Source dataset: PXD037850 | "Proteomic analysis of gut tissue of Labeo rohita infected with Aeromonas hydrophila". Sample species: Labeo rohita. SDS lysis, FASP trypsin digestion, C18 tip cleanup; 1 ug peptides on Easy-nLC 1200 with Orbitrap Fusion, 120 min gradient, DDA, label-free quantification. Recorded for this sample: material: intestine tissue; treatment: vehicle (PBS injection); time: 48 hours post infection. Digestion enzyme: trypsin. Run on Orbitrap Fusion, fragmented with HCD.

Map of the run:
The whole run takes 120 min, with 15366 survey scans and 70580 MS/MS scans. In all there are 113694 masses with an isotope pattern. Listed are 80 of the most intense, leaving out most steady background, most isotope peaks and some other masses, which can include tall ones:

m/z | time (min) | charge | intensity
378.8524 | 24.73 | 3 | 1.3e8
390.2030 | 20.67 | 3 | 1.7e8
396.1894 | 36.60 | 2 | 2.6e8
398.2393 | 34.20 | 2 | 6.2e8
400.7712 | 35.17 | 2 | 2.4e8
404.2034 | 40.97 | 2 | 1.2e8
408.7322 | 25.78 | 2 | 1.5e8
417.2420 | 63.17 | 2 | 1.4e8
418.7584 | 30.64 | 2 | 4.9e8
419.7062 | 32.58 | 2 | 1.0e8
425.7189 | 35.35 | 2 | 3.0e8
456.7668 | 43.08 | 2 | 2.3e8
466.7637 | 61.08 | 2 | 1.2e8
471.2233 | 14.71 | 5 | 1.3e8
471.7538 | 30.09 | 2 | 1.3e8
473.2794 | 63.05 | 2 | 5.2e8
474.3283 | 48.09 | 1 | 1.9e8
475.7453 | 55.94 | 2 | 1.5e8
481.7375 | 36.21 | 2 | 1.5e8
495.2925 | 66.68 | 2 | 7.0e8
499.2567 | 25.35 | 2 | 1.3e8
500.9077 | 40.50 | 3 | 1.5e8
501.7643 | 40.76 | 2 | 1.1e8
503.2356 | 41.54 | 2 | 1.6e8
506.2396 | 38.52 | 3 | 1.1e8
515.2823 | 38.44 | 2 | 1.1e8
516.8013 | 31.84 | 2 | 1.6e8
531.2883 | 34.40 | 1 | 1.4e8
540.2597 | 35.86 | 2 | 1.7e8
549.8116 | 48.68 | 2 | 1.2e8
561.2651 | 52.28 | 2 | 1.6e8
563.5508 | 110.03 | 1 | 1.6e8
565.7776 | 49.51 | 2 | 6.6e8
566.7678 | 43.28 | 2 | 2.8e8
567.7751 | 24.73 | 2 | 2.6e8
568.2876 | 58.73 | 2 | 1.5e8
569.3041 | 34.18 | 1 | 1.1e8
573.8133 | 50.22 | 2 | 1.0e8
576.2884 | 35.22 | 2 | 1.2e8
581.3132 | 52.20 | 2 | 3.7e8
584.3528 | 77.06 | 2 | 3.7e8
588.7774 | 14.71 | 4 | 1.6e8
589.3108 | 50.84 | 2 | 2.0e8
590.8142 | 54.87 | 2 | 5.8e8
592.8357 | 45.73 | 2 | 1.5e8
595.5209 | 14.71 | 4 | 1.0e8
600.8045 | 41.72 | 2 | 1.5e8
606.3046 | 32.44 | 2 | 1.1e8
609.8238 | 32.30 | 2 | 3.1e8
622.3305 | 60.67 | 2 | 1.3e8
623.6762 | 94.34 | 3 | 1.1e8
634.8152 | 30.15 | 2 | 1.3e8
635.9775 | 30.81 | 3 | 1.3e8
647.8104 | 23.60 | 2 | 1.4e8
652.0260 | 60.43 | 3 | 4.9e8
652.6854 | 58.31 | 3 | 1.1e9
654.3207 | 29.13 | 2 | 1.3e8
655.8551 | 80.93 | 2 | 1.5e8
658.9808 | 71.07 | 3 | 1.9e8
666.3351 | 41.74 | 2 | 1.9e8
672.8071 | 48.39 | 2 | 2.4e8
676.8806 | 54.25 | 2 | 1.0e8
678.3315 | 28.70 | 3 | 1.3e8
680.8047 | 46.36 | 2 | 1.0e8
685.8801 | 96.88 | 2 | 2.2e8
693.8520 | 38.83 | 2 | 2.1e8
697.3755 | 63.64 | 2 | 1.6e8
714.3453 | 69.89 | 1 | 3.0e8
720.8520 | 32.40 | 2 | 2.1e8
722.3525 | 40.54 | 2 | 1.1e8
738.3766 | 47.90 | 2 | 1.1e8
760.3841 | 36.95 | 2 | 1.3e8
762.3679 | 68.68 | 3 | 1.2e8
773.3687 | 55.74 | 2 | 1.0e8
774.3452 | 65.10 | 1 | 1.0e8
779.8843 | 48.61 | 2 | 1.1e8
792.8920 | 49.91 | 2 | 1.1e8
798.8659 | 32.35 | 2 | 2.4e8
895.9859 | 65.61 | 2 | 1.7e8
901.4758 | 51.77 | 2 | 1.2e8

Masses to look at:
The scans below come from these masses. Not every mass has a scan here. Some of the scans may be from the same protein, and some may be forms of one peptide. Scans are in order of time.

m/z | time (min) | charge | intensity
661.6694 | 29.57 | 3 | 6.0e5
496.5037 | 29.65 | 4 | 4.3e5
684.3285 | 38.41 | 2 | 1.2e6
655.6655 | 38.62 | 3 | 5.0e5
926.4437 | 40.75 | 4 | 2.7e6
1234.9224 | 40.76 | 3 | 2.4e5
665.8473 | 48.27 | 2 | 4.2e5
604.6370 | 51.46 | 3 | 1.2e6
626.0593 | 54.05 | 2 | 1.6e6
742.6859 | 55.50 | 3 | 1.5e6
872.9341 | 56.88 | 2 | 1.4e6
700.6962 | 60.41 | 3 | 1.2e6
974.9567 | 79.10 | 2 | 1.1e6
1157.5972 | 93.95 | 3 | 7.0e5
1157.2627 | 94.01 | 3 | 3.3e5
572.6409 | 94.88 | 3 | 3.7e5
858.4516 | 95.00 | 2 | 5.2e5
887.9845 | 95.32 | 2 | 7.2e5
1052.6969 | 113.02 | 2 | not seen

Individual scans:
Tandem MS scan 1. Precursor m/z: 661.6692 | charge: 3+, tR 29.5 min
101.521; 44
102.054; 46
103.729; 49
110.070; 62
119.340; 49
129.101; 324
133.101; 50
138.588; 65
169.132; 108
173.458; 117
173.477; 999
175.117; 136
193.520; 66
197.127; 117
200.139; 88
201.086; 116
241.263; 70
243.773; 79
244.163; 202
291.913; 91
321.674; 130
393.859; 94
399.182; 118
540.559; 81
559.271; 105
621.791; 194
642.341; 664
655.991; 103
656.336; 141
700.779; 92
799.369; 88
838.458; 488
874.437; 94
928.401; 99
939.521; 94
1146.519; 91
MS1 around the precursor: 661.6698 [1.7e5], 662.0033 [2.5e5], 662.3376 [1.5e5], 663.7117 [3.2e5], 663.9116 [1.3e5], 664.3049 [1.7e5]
Assignment: KEEEAKAEETPVPAETPK
Reliability: 0.90
From: MARCKS-related-like protein (ROHU_036865, A0A498LYF0)
Peak identities: y6 642.341, y8 838.458, y1-H2O 129.101, y2 244.163, b11 2+ 621.791, y6 2+ 321.674, internal PAET 399.182, precursor-NH3 3+ 655.991, immonium E 102.054

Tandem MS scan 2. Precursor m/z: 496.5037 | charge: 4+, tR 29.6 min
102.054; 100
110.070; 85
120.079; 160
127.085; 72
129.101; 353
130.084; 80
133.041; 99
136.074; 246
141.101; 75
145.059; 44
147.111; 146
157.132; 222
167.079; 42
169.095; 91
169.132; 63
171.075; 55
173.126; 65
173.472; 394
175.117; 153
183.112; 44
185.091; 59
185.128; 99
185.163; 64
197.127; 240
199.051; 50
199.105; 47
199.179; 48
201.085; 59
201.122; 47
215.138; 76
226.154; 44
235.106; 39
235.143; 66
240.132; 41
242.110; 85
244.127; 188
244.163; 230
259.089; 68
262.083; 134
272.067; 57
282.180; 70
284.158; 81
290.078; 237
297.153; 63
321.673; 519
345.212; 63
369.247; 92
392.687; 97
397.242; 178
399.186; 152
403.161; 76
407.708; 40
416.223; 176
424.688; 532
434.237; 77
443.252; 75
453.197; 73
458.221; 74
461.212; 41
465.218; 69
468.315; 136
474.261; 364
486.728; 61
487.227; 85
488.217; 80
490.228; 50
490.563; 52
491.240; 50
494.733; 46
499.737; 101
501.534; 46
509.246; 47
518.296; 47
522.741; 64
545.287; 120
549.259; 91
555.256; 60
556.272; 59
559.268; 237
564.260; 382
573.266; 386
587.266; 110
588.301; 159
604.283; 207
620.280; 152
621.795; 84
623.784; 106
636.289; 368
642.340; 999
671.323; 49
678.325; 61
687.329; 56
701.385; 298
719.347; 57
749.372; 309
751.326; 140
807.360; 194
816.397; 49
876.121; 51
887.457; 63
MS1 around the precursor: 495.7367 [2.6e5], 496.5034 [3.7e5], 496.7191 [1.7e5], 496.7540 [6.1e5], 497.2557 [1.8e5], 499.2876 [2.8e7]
Same neutral mass as scan 1, at another charge and at about the same time. Recurring here: that scan's b11 2+, y2, y6 and y6 2+.
Assignment: KEEEAKAEETPVPAETPK
Reliability: 0.99
From: MARCKS-related-like protein (ROHU_036865, A0A498LYF0)
Peak identities: y6 642.340, y6 2+ 321.673, b10 2+ 573.266, b10-H2O 2+ 564.260, y1-H2O 129.101, a5 559.268, y2 244.163, internal PAET 399.186, y1 147.111, y5 545.287, b5 587.266, immonium E 102.054, b11 2+ 621.795, y1-NH3 130.084, b8 2+ 458.221, b9 2+ 522.741, y3 345.212, b3-H2O 2+ 185.091, b12 2+ 671.323, y2-H2O 226.154, b2-H2O 240.132

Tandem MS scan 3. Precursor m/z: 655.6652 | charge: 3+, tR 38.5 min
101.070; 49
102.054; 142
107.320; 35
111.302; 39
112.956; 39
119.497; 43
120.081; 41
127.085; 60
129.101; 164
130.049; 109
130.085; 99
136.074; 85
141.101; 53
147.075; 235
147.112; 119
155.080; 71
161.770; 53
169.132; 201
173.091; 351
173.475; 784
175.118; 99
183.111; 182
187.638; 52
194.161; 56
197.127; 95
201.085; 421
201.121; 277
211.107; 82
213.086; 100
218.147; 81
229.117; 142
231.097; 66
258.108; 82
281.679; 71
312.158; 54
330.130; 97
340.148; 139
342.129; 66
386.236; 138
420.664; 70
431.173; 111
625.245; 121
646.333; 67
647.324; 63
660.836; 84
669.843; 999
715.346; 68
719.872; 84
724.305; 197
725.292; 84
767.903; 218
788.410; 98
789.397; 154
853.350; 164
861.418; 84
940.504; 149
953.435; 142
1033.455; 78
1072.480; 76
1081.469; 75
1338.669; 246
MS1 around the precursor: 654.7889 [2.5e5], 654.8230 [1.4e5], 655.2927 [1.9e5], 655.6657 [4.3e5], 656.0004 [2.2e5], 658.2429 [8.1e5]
Assignment: AEETPVPAETPKAEEPAAK
Reliability: 0.90
From: MARCKS-related-like protein (ROHU_036865, A0A498LYF0)
Peak identities: y13 2+ 669.843, b2 201.085, a2 173.091, y2-NH3 201.121, y13 1338.669, y15 2+ 767.903, y1-H2O 129.101, y9 940.504, immonium E 102.054, y4 386.236, y1 147.112, b4 431.173, y1-NH3 130.085, b3 330.130, y13-H2O 2+ 660.836, y2 218.147

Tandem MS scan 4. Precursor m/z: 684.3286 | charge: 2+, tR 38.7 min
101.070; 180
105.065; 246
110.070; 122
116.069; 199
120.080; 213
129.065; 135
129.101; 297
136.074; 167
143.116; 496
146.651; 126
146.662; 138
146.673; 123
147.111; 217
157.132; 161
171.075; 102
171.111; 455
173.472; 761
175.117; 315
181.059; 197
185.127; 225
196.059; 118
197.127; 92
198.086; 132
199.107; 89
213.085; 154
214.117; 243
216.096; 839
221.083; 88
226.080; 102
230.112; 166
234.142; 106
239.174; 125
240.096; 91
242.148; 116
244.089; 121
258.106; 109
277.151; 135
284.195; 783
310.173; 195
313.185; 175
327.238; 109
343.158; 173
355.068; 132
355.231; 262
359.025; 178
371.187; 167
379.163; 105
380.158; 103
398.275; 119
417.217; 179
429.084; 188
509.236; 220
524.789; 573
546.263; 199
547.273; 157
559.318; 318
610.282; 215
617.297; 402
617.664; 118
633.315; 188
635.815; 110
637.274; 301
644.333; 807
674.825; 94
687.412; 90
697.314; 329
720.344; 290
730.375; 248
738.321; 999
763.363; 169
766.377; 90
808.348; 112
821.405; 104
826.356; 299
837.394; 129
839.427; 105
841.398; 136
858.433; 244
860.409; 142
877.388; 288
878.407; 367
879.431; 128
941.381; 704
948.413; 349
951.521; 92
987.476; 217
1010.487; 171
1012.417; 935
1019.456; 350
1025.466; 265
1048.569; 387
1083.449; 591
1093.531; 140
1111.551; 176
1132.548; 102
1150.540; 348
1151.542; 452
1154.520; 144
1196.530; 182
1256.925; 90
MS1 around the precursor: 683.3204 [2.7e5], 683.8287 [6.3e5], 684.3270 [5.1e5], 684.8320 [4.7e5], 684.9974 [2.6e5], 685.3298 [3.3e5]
Assignment: VNEFGTSGVDQSK
Reliability: 0.90
From: Cleft lip and palate transmembrane 1 (H4Q32_013024, A0ABQ8M0Z4)
Peak identities: y9 878.407, y1-H2O 129.101, y7 720.344, b2 214.117, y1 147.111, immonium F 120.080, y6 633.315, immonium Q 101.070, b3 343.158, y11 1154.520, y9-H2O 860.409, y2 234.142
Looks chimeric with: GILAADESTGSM[Oxidation]AK (2+, m/z 683.83): b2 171.111, b3 284.195, b4 355.231, y5 509.236, y6 610.282, y7 697.314, y8 826.356, y9 941.381, y10 1012.417, y11 1083.449, y12 1196.530

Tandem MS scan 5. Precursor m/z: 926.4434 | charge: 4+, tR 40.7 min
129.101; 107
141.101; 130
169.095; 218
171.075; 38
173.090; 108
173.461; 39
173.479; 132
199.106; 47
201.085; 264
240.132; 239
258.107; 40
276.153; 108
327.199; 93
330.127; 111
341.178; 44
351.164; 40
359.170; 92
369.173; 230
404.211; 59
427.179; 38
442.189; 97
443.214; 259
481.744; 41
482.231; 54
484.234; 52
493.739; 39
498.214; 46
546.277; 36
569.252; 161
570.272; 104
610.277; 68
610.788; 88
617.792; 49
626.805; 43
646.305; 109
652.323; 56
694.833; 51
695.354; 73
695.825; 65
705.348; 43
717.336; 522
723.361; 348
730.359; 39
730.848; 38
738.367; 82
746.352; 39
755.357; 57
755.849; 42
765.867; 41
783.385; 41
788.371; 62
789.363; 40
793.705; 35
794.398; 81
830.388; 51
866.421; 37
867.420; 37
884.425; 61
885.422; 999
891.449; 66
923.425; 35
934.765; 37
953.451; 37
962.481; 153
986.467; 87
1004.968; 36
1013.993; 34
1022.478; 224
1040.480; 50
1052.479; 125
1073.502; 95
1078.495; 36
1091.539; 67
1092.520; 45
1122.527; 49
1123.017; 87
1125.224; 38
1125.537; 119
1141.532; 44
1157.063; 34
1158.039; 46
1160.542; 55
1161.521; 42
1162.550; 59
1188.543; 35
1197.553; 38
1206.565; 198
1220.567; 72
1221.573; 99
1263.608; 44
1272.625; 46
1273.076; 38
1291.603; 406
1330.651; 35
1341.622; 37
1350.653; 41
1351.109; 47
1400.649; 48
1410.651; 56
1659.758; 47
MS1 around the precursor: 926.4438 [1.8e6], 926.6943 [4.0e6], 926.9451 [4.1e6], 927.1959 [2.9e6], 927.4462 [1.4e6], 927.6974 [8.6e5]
Assignment: AEEPAAPKEEPAAPAAEPTKPTEETSSTPAPSEQKE
Reliability: 0.99
From: MARCKS-related-like protein (ROHU_036865, A0A498LYF0)
Peak identities: y8 885.422, y6 717.336, b13 1291.603, b2 201.085, y8 2+ 443.214, internal PAA 240.132, internal EPAA 369.173, y19 2+ 1022.478, internal PA 169.095, y23 2+ 1206.565, b6 569.252, internal PA-CO 141.101, b10 1052.479, b3 330.127, b13 2+ 646.305, a2 173.090, y2 276.153, b24 2+ 1221.573, internal PSEQ 442.189, y10 1073.502, internal PTK 327.199, y6 2+ 359.170, b12 2+ 610.788, y9 986.467, b8 794.398, b12 1220.567, internal PAPSEQ 610.277, y7 788.371, y26 3+ 884.425, y3 404.211, internal PKEEPA 652.323, y11 1160.542, internal PKEE 484.234, b17 2+ 830.388, b14 2+ 694.833, y21 2+ 1122.527, b28-H2O 2+ 1400.649, b17 1659.758, internal PT 199.106, y22 2+ 1158.039, b5 498.214, a13 1263.608, b16 2+ 765.867, internal EQ 258.107, y9 2+ 493.739, b4 427.179, y23-H2O 2+ 1197.553, y8-H2O 867.420, y20-NH3 2+ 1078.495, y17 2+ 923.425, b23 2+ 1157.063

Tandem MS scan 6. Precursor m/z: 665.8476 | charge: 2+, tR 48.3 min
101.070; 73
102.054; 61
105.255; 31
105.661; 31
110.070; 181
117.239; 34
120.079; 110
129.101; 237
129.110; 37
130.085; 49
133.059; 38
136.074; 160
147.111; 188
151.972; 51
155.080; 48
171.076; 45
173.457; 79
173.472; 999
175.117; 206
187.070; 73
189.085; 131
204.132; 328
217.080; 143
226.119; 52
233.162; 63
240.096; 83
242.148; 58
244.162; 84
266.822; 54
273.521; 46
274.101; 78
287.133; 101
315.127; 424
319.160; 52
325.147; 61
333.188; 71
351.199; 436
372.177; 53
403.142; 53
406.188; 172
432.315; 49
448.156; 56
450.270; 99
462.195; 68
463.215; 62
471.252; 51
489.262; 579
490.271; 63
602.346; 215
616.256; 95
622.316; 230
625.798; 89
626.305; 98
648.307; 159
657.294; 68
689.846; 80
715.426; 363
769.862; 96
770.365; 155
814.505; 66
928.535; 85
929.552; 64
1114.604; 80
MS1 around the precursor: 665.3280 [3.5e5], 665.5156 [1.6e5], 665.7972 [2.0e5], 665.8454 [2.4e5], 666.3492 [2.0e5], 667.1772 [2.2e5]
Assignment: SEGENVILPSTGK
Reliability: 0.99
From: Coatomer subunit delta (H4Q32_002953, A0ABQ8MPB8)
Peak identities: y5 489.262, y7 715.426, y2 204.132, y1-H2O 129.101, y12 2+ 622.316, y6 602.346, y1 147.111, b2 217.080, a2 189.085, b6 616.256, y9 928.535, y11 1114.604, b3 274.101, y8 814.505, immonium E 102.054, b4 403.142, y5-H2O 471.252, y1-NH3 130.085

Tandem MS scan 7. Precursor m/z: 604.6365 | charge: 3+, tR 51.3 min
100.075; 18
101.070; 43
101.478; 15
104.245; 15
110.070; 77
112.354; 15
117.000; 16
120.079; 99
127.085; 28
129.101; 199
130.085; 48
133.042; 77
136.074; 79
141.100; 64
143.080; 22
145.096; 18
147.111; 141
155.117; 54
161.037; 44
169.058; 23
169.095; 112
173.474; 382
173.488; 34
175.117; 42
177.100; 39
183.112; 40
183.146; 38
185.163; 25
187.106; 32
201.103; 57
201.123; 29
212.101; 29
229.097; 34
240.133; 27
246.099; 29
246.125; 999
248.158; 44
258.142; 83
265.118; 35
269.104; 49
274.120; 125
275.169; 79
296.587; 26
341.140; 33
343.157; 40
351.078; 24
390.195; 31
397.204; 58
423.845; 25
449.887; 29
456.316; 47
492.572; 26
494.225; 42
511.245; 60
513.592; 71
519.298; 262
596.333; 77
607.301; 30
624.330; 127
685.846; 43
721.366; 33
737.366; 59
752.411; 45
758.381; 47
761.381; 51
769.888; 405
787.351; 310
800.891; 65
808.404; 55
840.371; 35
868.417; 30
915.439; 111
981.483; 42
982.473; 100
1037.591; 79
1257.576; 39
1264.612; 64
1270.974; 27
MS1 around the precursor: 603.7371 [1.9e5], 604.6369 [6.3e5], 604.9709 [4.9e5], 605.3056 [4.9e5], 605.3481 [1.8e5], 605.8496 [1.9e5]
Assignment: C[Carbamidomethyl]IPALDNIKPANDDQK
Reliability: 0.99
From: 60 kDa heat shock protein, mitochondrial (ROHU_036293, A0A498NBD6)
Peak identities: a2 246.125, y14 2+ 769.888, y7 787.351, y1-H2O 129.101, y1 147.111, internal PALDNI 624.330, b2 274.120, internal PA 169.095, y8 915.439, y2-NH3 258.142, y2 275.169, a1 133.042, y14 3+ 513.592, internal PA-CO 141.100, internal PALDN 511.245, internal PALD 397.204, y14-NH3 2+ 761.381, y1-NH3 130.085, immonium Q 101.070, y12 2+ 685.846, internal LDN 343.157, y13 2+ 721.366, y3 390.195

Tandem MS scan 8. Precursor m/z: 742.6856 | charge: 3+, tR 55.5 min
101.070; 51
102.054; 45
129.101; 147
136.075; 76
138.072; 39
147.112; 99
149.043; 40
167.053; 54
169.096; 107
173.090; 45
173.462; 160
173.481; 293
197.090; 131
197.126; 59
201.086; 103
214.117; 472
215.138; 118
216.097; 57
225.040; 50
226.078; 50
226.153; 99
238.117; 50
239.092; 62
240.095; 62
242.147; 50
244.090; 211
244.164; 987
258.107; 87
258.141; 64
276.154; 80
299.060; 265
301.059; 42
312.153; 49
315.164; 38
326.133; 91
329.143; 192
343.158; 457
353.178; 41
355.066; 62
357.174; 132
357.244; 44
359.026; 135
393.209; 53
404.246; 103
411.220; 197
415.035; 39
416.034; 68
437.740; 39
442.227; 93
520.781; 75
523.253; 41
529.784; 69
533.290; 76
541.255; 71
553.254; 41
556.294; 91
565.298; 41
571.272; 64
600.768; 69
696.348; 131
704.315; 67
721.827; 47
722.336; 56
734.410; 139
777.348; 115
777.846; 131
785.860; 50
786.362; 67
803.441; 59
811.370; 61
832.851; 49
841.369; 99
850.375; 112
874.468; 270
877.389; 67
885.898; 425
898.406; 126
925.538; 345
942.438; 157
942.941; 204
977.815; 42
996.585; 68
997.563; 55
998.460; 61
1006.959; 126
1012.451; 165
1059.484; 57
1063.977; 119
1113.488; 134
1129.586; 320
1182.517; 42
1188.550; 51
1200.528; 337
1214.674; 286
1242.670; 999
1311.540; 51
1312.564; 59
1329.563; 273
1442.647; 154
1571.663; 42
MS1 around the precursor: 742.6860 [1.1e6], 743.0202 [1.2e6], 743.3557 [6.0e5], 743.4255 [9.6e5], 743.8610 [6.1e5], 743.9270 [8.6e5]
Assignment: VNEIAEQLESTNSDYEKEK
Reliability: 0.99
From: 60 kDa heat shock protein, mitochondrial (ROHU_036293, A0A498NBD6)
Peak identities: b2 214.117, b3 343.158, y15 2+ 885.898, y10 1200.528, y11 1329.563, y16 2+ 13C 942.941, internal AEQ 329.143, y8 1012.451, y16 2+ 942.438, y12 1442.647, y1-H2O 129.101, y9 1113.488, internal NEI 357.174, y13-NH3 2+ 13C 777.846, y5 696.348, b2-NH3 197.090, y7 898.406, y17 2+ 1006.959, y18 2+ 1063.977, y13-NH3 2+ 777.348, y14 2+ 850.375, y3 404.246, y1 147.112, y14-H2O 2+ 841.369, internal IAEQ 442.227, b3-NH3 326.133, y2 276.154, immonium Y 136.075, y4 533.290, y10 2+ 600.768, y13 2+ 13C 786.362, y15-NH3 2+ 877.389, y2-H2O 258.141, y17-NH3 2+ 998.460, y6 811.370, y11-H2O 1311.540, immonium Q 101.070, y13 2+ 785.860, y12 2+ 721.827, immonium E 102.054, y10-H2O 1182.517, a3 315.164

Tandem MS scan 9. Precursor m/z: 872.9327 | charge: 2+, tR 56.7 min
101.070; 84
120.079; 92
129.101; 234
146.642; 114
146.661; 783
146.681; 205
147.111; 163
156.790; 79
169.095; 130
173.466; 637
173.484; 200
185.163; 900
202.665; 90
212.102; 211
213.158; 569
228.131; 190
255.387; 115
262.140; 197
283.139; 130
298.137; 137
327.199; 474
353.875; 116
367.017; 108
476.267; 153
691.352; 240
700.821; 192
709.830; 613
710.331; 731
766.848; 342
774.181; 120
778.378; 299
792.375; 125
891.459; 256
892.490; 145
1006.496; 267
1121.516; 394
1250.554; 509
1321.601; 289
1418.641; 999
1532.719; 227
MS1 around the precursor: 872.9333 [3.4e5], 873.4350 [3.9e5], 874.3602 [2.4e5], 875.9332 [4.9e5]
Assignment: VINPAEDDLSSQTIDK
Reliability: 0.99
From: Catechol O-methyltransferase domain-containing protein 1 (H4Q32_009019, A0ABQ8M448)
Peak identities: y13 1418.641, a2 185.163, y13 2+ 13C 710.331, y13 2+ 709.830, b2 213.158, y11 1250.554, b3 327.199, y10 1121.516, y14 2+ 766.848, y7 778.378, y12 1321.601, y9 1006.496, y8 891.459, y6 691.352, y1-H2O 129.101, internal NP 212.102, y2 262.140, y13-H2O 2+ 700.821, internal IN 228.131, y1 147.111, y4 476.267, internal PAE 298.137, internal NPA 283.139, internal PA 169.095, immonium Q 101.070

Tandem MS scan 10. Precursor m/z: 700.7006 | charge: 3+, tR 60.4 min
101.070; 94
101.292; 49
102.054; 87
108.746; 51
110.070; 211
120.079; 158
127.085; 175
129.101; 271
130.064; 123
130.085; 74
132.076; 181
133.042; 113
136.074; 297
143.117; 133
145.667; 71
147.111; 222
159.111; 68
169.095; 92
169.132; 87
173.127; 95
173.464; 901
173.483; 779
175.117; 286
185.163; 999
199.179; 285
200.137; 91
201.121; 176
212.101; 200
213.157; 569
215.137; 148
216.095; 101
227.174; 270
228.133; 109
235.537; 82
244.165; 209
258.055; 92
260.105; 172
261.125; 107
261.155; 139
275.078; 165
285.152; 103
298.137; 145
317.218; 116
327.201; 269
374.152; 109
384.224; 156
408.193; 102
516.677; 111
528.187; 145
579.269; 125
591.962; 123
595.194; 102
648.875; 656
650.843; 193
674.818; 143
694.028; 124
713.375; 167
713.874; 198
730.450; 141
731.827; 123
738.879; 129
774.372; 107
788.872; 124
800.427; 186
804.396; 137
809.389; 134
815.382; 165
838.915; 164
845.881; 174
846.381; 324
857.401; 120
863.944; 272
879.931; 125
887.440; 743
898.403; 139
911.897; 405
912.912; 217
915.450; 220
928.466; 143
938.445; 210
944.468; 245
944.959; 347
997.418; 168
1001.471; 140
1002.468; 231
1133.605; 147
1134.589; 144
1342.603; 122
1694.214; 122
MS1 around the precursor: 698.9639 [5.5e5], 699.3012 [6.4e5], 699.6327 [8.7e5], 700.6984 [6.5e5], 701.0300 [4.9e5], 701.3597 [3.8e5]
Compared with scan 9, this peptide measures about 355.23 Da heavier. The peaks in common include that scan's b2, b3 and y1. Shifted by that mass, divided by the ion's charge: that scan's y7 to 1133.605 (y10 here), y13 2+ to 887.440 (y16 2+ here), y14 2+ to 944.468 (y17 2+ here).
Assignment: VINPAEDDLSSQTIDKLNK
Reliability: 0.99
From: Catechol O-methyltransferase domain-containing protein 1 (H4Q32_009019, A0ABQ8M448)
Peak identities: a2 185.163, y16 2+ 887.440, b2 213.157, b16 2+ 863.944, y1-H2O 129.101, b3 327.201, y17 2+ 944.468, y1 147.111, y15 2+ 838.915, y10 1133.605, internal PAEDD 528.187, internal PAE 298.137, y6 730.450, y2 261.155, y13 2+ 738.879, y16 3+ 591.962, immonium Q 101.070, immonium E 102.054, y1-NH3 130.085

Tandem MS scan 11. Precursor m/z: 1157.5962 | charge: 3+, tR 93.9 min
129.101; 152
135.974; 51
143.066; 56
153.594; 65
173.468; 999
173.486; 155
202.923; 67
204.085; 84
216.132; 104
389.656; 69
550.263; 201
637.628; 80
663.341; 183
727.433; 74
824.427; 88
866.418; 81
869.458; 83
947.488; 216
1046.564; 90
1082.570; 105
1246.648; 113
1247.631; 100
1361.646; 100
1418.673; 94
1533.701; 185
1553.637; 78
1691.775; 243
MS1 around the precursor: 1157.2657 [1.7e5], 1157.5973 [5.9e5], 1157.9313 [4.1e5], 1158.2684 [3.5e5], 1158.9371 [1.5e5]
Assignment: LSKPVTTPEEIAQVATISAN[Deamidated]GDAEVGNIISNAMK selected as M+1
Reliability: 0.90
From: 60 kDa heat shock protein, mitochondrial (ROHU_036293, A0A498NBD6)
Peak identities: y17 1691.775, y9 947.488, y5 550.263, y15 1533.701, y6 663.341, y1-H2O 129.101, y12 1246.648, b10 1082.570, internal SK 216.132, y13 1361.646, y14 1418.673, y10 1046.564, b7 727.433

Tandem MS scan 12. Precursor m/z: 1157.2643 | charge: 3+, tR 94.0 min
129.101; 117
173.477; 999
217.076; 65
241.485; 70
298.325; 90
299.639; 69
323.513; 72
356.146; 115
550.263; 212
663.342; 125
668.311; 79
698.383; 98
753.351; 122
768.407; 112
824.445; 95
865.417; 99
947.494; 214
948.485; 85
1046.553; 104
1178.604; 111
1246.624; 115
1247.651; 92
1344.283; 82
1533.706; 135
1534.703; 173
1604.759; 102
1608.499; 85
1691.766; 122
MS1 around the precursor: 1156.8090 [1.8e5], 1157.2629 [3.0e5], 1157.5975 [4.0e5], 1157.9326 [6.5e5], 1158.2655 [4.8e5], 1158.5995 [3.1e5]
Assignment: LSKPVTTPEEIAQVATISAN[Deamidated]GDAEVGNIISNAMK
Reliability: 0.55
From: 60 kDa heat shock protein, mitochondrial (ROHU_036293, A0A498NBD6), if the peptide is right
Peak identities: y9 947.494, y5 550.263, y15 13C 1534.703, y15 1533.706, y6 663.342, y17 1691.766, y1-H2O 129.101, y12 1246.624, b11-NH3 1178.604, y10 1046.553, y16 1604.759, b16-H2O 2+ 824.445

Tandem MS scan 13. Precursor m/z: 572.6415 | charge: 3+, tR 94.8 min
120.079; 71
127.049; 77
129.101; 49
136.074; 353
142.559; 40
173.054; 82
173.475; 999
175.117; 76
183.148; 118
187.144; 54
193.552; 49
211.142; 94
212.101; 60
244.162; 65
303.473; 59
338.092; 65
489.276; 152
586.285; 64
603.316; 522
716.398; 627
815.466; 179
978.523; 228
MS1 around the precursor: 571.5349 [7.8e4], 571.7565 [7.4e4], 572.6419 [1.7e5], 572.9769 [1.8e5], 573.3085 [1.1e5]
Assignment: GDNPLLQYVINNSLR
Reliability: 0.99
From: Catechol O-methyltransferase domain-containing protein 1 (H4Q32_009019, A0ABQ8M448)
Peak identities: y6 716.398, y5 603.316, immonium Y 136.074, y8 978.523, y7 815.466, y4 489.276, internal PL-CO 183.148, internal PL 211.142, b2 173.054, y1 175.117, y5-NH3 586.285, internal NP 212.101

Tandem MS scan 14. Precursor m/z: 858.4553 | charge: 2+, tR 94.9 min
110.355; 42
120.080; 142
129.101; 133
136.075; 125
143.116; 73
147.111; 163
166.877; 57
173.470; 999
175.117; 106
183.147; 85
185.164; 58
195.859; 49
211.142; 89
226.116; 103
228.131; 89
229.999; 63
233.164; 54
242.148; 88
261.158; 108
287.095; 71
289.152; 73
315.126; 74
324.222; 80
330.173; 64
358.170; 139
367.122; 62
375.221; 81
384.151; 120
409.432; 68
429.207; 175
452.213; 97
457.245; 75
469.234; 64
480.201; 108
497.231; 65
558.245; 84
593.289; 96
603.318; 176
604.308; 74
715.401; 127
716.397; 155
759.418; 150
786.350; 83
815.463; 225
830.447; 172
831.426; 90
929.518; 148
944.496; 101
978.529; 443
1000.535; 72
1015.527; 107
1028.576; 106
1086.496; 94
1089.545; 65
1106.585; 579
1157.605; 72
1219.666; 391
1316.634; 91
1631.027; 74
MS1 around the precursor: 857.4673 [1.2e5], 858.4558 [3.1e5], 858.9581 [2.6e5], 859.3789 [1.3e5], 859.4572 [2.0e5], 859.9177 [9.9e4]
The same neutral mass as scan 13, at another charge and at about the same time. The peaks in common include scan 13's y1, y5, y6, y7 and y8.
Assignment: GDNPLLQYVINNSLR
Reliability: 0.99
From: Catechol O-methyltransferase domain-containing protein 1 (H4Q32_009019, A0ABQ8M448)
Peak identities: y9 1106.585, y8 978.529, y10 1219.666, y7 815.463, y5 603.318, internal INNS 429.207, y6 716.397, y12 2+ 715.401, immonium Y 136.075, b4 384.151, b5-NH3 480.201, y1 175.117, b6-NH3 593.289, b3 287.095, b5 497.231, y9-NH3 1089.545, a5 469.234, b4-NH3 367.122

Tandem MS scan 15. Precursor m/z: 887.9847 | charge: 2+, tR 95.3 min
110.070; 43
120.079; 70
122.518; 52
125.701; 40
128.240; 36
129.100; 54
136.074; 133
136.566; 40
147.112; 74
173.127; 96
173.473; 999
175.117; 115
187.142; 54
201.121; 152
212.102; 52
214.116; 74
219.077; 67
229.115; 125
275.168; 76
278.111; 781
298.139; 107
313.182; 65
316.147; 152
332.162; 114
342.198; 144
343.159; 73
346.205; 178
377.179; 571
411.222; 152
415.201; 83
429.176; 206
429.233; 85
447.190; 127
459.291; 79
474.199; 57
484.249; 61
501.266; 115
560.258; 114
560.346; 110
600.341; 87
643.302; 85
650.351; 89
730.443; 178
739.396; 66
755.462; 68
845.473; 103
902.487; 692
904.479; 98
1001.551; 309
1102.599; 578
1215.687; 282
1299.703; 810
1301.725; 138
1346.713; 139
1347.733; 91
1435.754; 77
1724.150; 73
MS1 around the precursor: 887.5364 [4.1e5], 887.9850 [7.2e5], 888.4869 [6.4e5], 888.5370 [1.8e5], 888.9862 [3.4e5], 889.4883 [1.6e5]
Assignment: IDLSMLTVGDGLTLAQK
Reliability: 0.99
From: Catechol O-methyltransferase domain-containing protein 1 (H4Q32_009019, A0ABQ8M448)
Peak identities: y9 902.487, y11 1102.599, y10 1001.551, y12 1215.687, y3 346.205, y7 730.443, b4-H2O 411.222, a2 201.121, internal DLS 316.147, b3 342.198, y13 1346.713, internal DLSM 447.190, b2 229.115, internal LSM 332.162, y5 560.346, internal DLS-H2O 298.139, y8 845.473, b4 429.233, y4 459.291, y2 275.168, y1 147.112, internal GDGL 343.159, internal LAQ 313.182, y1-H2O 129.100

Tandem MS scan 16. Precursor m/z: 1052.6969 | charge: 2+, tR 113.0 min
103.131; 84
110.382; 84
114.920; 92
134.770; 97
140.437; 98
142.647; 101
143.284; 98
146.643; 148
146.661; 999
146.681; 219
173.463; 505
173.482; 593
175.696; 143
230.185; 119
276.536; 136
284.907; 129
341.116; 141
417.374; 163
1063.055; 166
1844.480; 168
Assignment: unidentified

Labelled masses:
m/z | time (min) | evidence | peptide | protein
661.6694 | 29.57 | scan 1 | KEEEAKAEETPVPAETPK | MARCKS-related-like protein (A0A498LYF0)
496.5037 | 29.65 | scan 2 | KEEEAKAEETPVPAETPK | MARCKS-related-like protein (A0A498LYF0)
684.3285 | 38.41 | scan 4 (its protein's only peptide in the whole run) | VNEFGTSGVDQSK | Cleft lip and palate transmembrane 1 (A0ABQ8M0Z4) (rests on one peptide)
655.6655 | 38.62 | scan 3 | AEETPVPAETPKAEEPAAK | MARCKS-related-like protein (A0A498LYF0)
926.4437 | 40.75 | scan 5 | AEEPAAPKEEPAAPAAEPTKPTEETSSTPAPSEQKE | MARCKS-related-like protein (A0A498LYF0)
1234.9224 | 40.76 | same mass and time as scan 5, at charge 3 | AEEPAAPKEEPAAPAAEPTKPTEETSSTPAPSEQKE | MARCKS-related-like protein (A0A498LYF0)
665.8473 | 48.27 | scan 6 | SEGENVILPSTGK | Coatomer subunit delta (A0ABQ8MPB8)
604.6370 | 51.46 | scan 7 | C[Carbamidomethyl]IPALDNIKPANDDQK | 60 kDa heat shock protein, mitochondrial (A0A498NBD6)
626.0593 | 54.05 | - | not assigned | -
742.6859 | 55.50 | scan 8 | VNEIAEQLESTNSDYEKEK | 60 kDa heat shock protein, mitochondrial (A0A498NBD6)
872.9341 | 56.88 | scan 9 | VINPAEDDLSSQTIDK | Catechol O-methyltransferase domain-containing protein 1 (A0ABQ8M448)
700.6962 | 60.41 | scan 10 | VINPAEDDLSSQTIDKLNK | Catechol O-methyltransferase domain-containing protein 1 (A0ABQ8M448)
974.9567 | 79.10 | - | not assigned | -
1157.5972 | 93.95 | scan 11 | LSKPVTTPEEIAQVATISAN[Deamidated]GDAEVGNIISNAMK selected as M+1 | 60 kDa heat shock protein, mitochondrial (A0A498NBD6)
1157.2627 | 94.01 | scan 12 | LSKPVTTPEEIAQVATISAN[Deamidated]GDAEVGNIISNAMK (uncertain) | 60 kDa heat shock protein, mitochondrial (A0A498NBD6), if the peptide is right
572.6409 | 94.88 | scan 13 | GDNPLLQYVINNSLR | Catechol O-methyltransferase domain-containing protein 1 (A0ABQ8M448)
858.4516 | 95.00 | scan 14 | GDNPLLQYVINNSLR | Catechol O-methyltransferase domain-containing protein 1 (A0ABQ8M448)
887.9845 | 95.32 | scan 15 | IDLSMLTVGDGLTLAQK | Catechol O-methyltransferase domain-containing protein 1 (A0ABQ8M448)
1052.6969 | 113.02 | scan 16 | not assigned | -

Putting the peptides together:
- Scans 1, 2, 3 and 5: 3 peptides of MARCKS-related-like protein (ROHU_036865, A0A498LYF0). These scans cover residues 147-207 of its 207 residues.
- Scans 7, 8 and 11: 3 peptides of 60 kDa heat shock protein, mitochondrial (ROHU_036293, A0A498NBD6). These scans cover residues 158-191, 371-389 and 447-462 of its 575 residues. Scan 12 may belong here too.
- Scans 9, 10, 13, 14 and 15: 4 peptides of Catechol O-methyltransferase domain-containing protein 1 (H4Q32_009019, A0ABQ8M448). These scans cover residues 45-59, 210-228 and 236-252 of its 253 residues.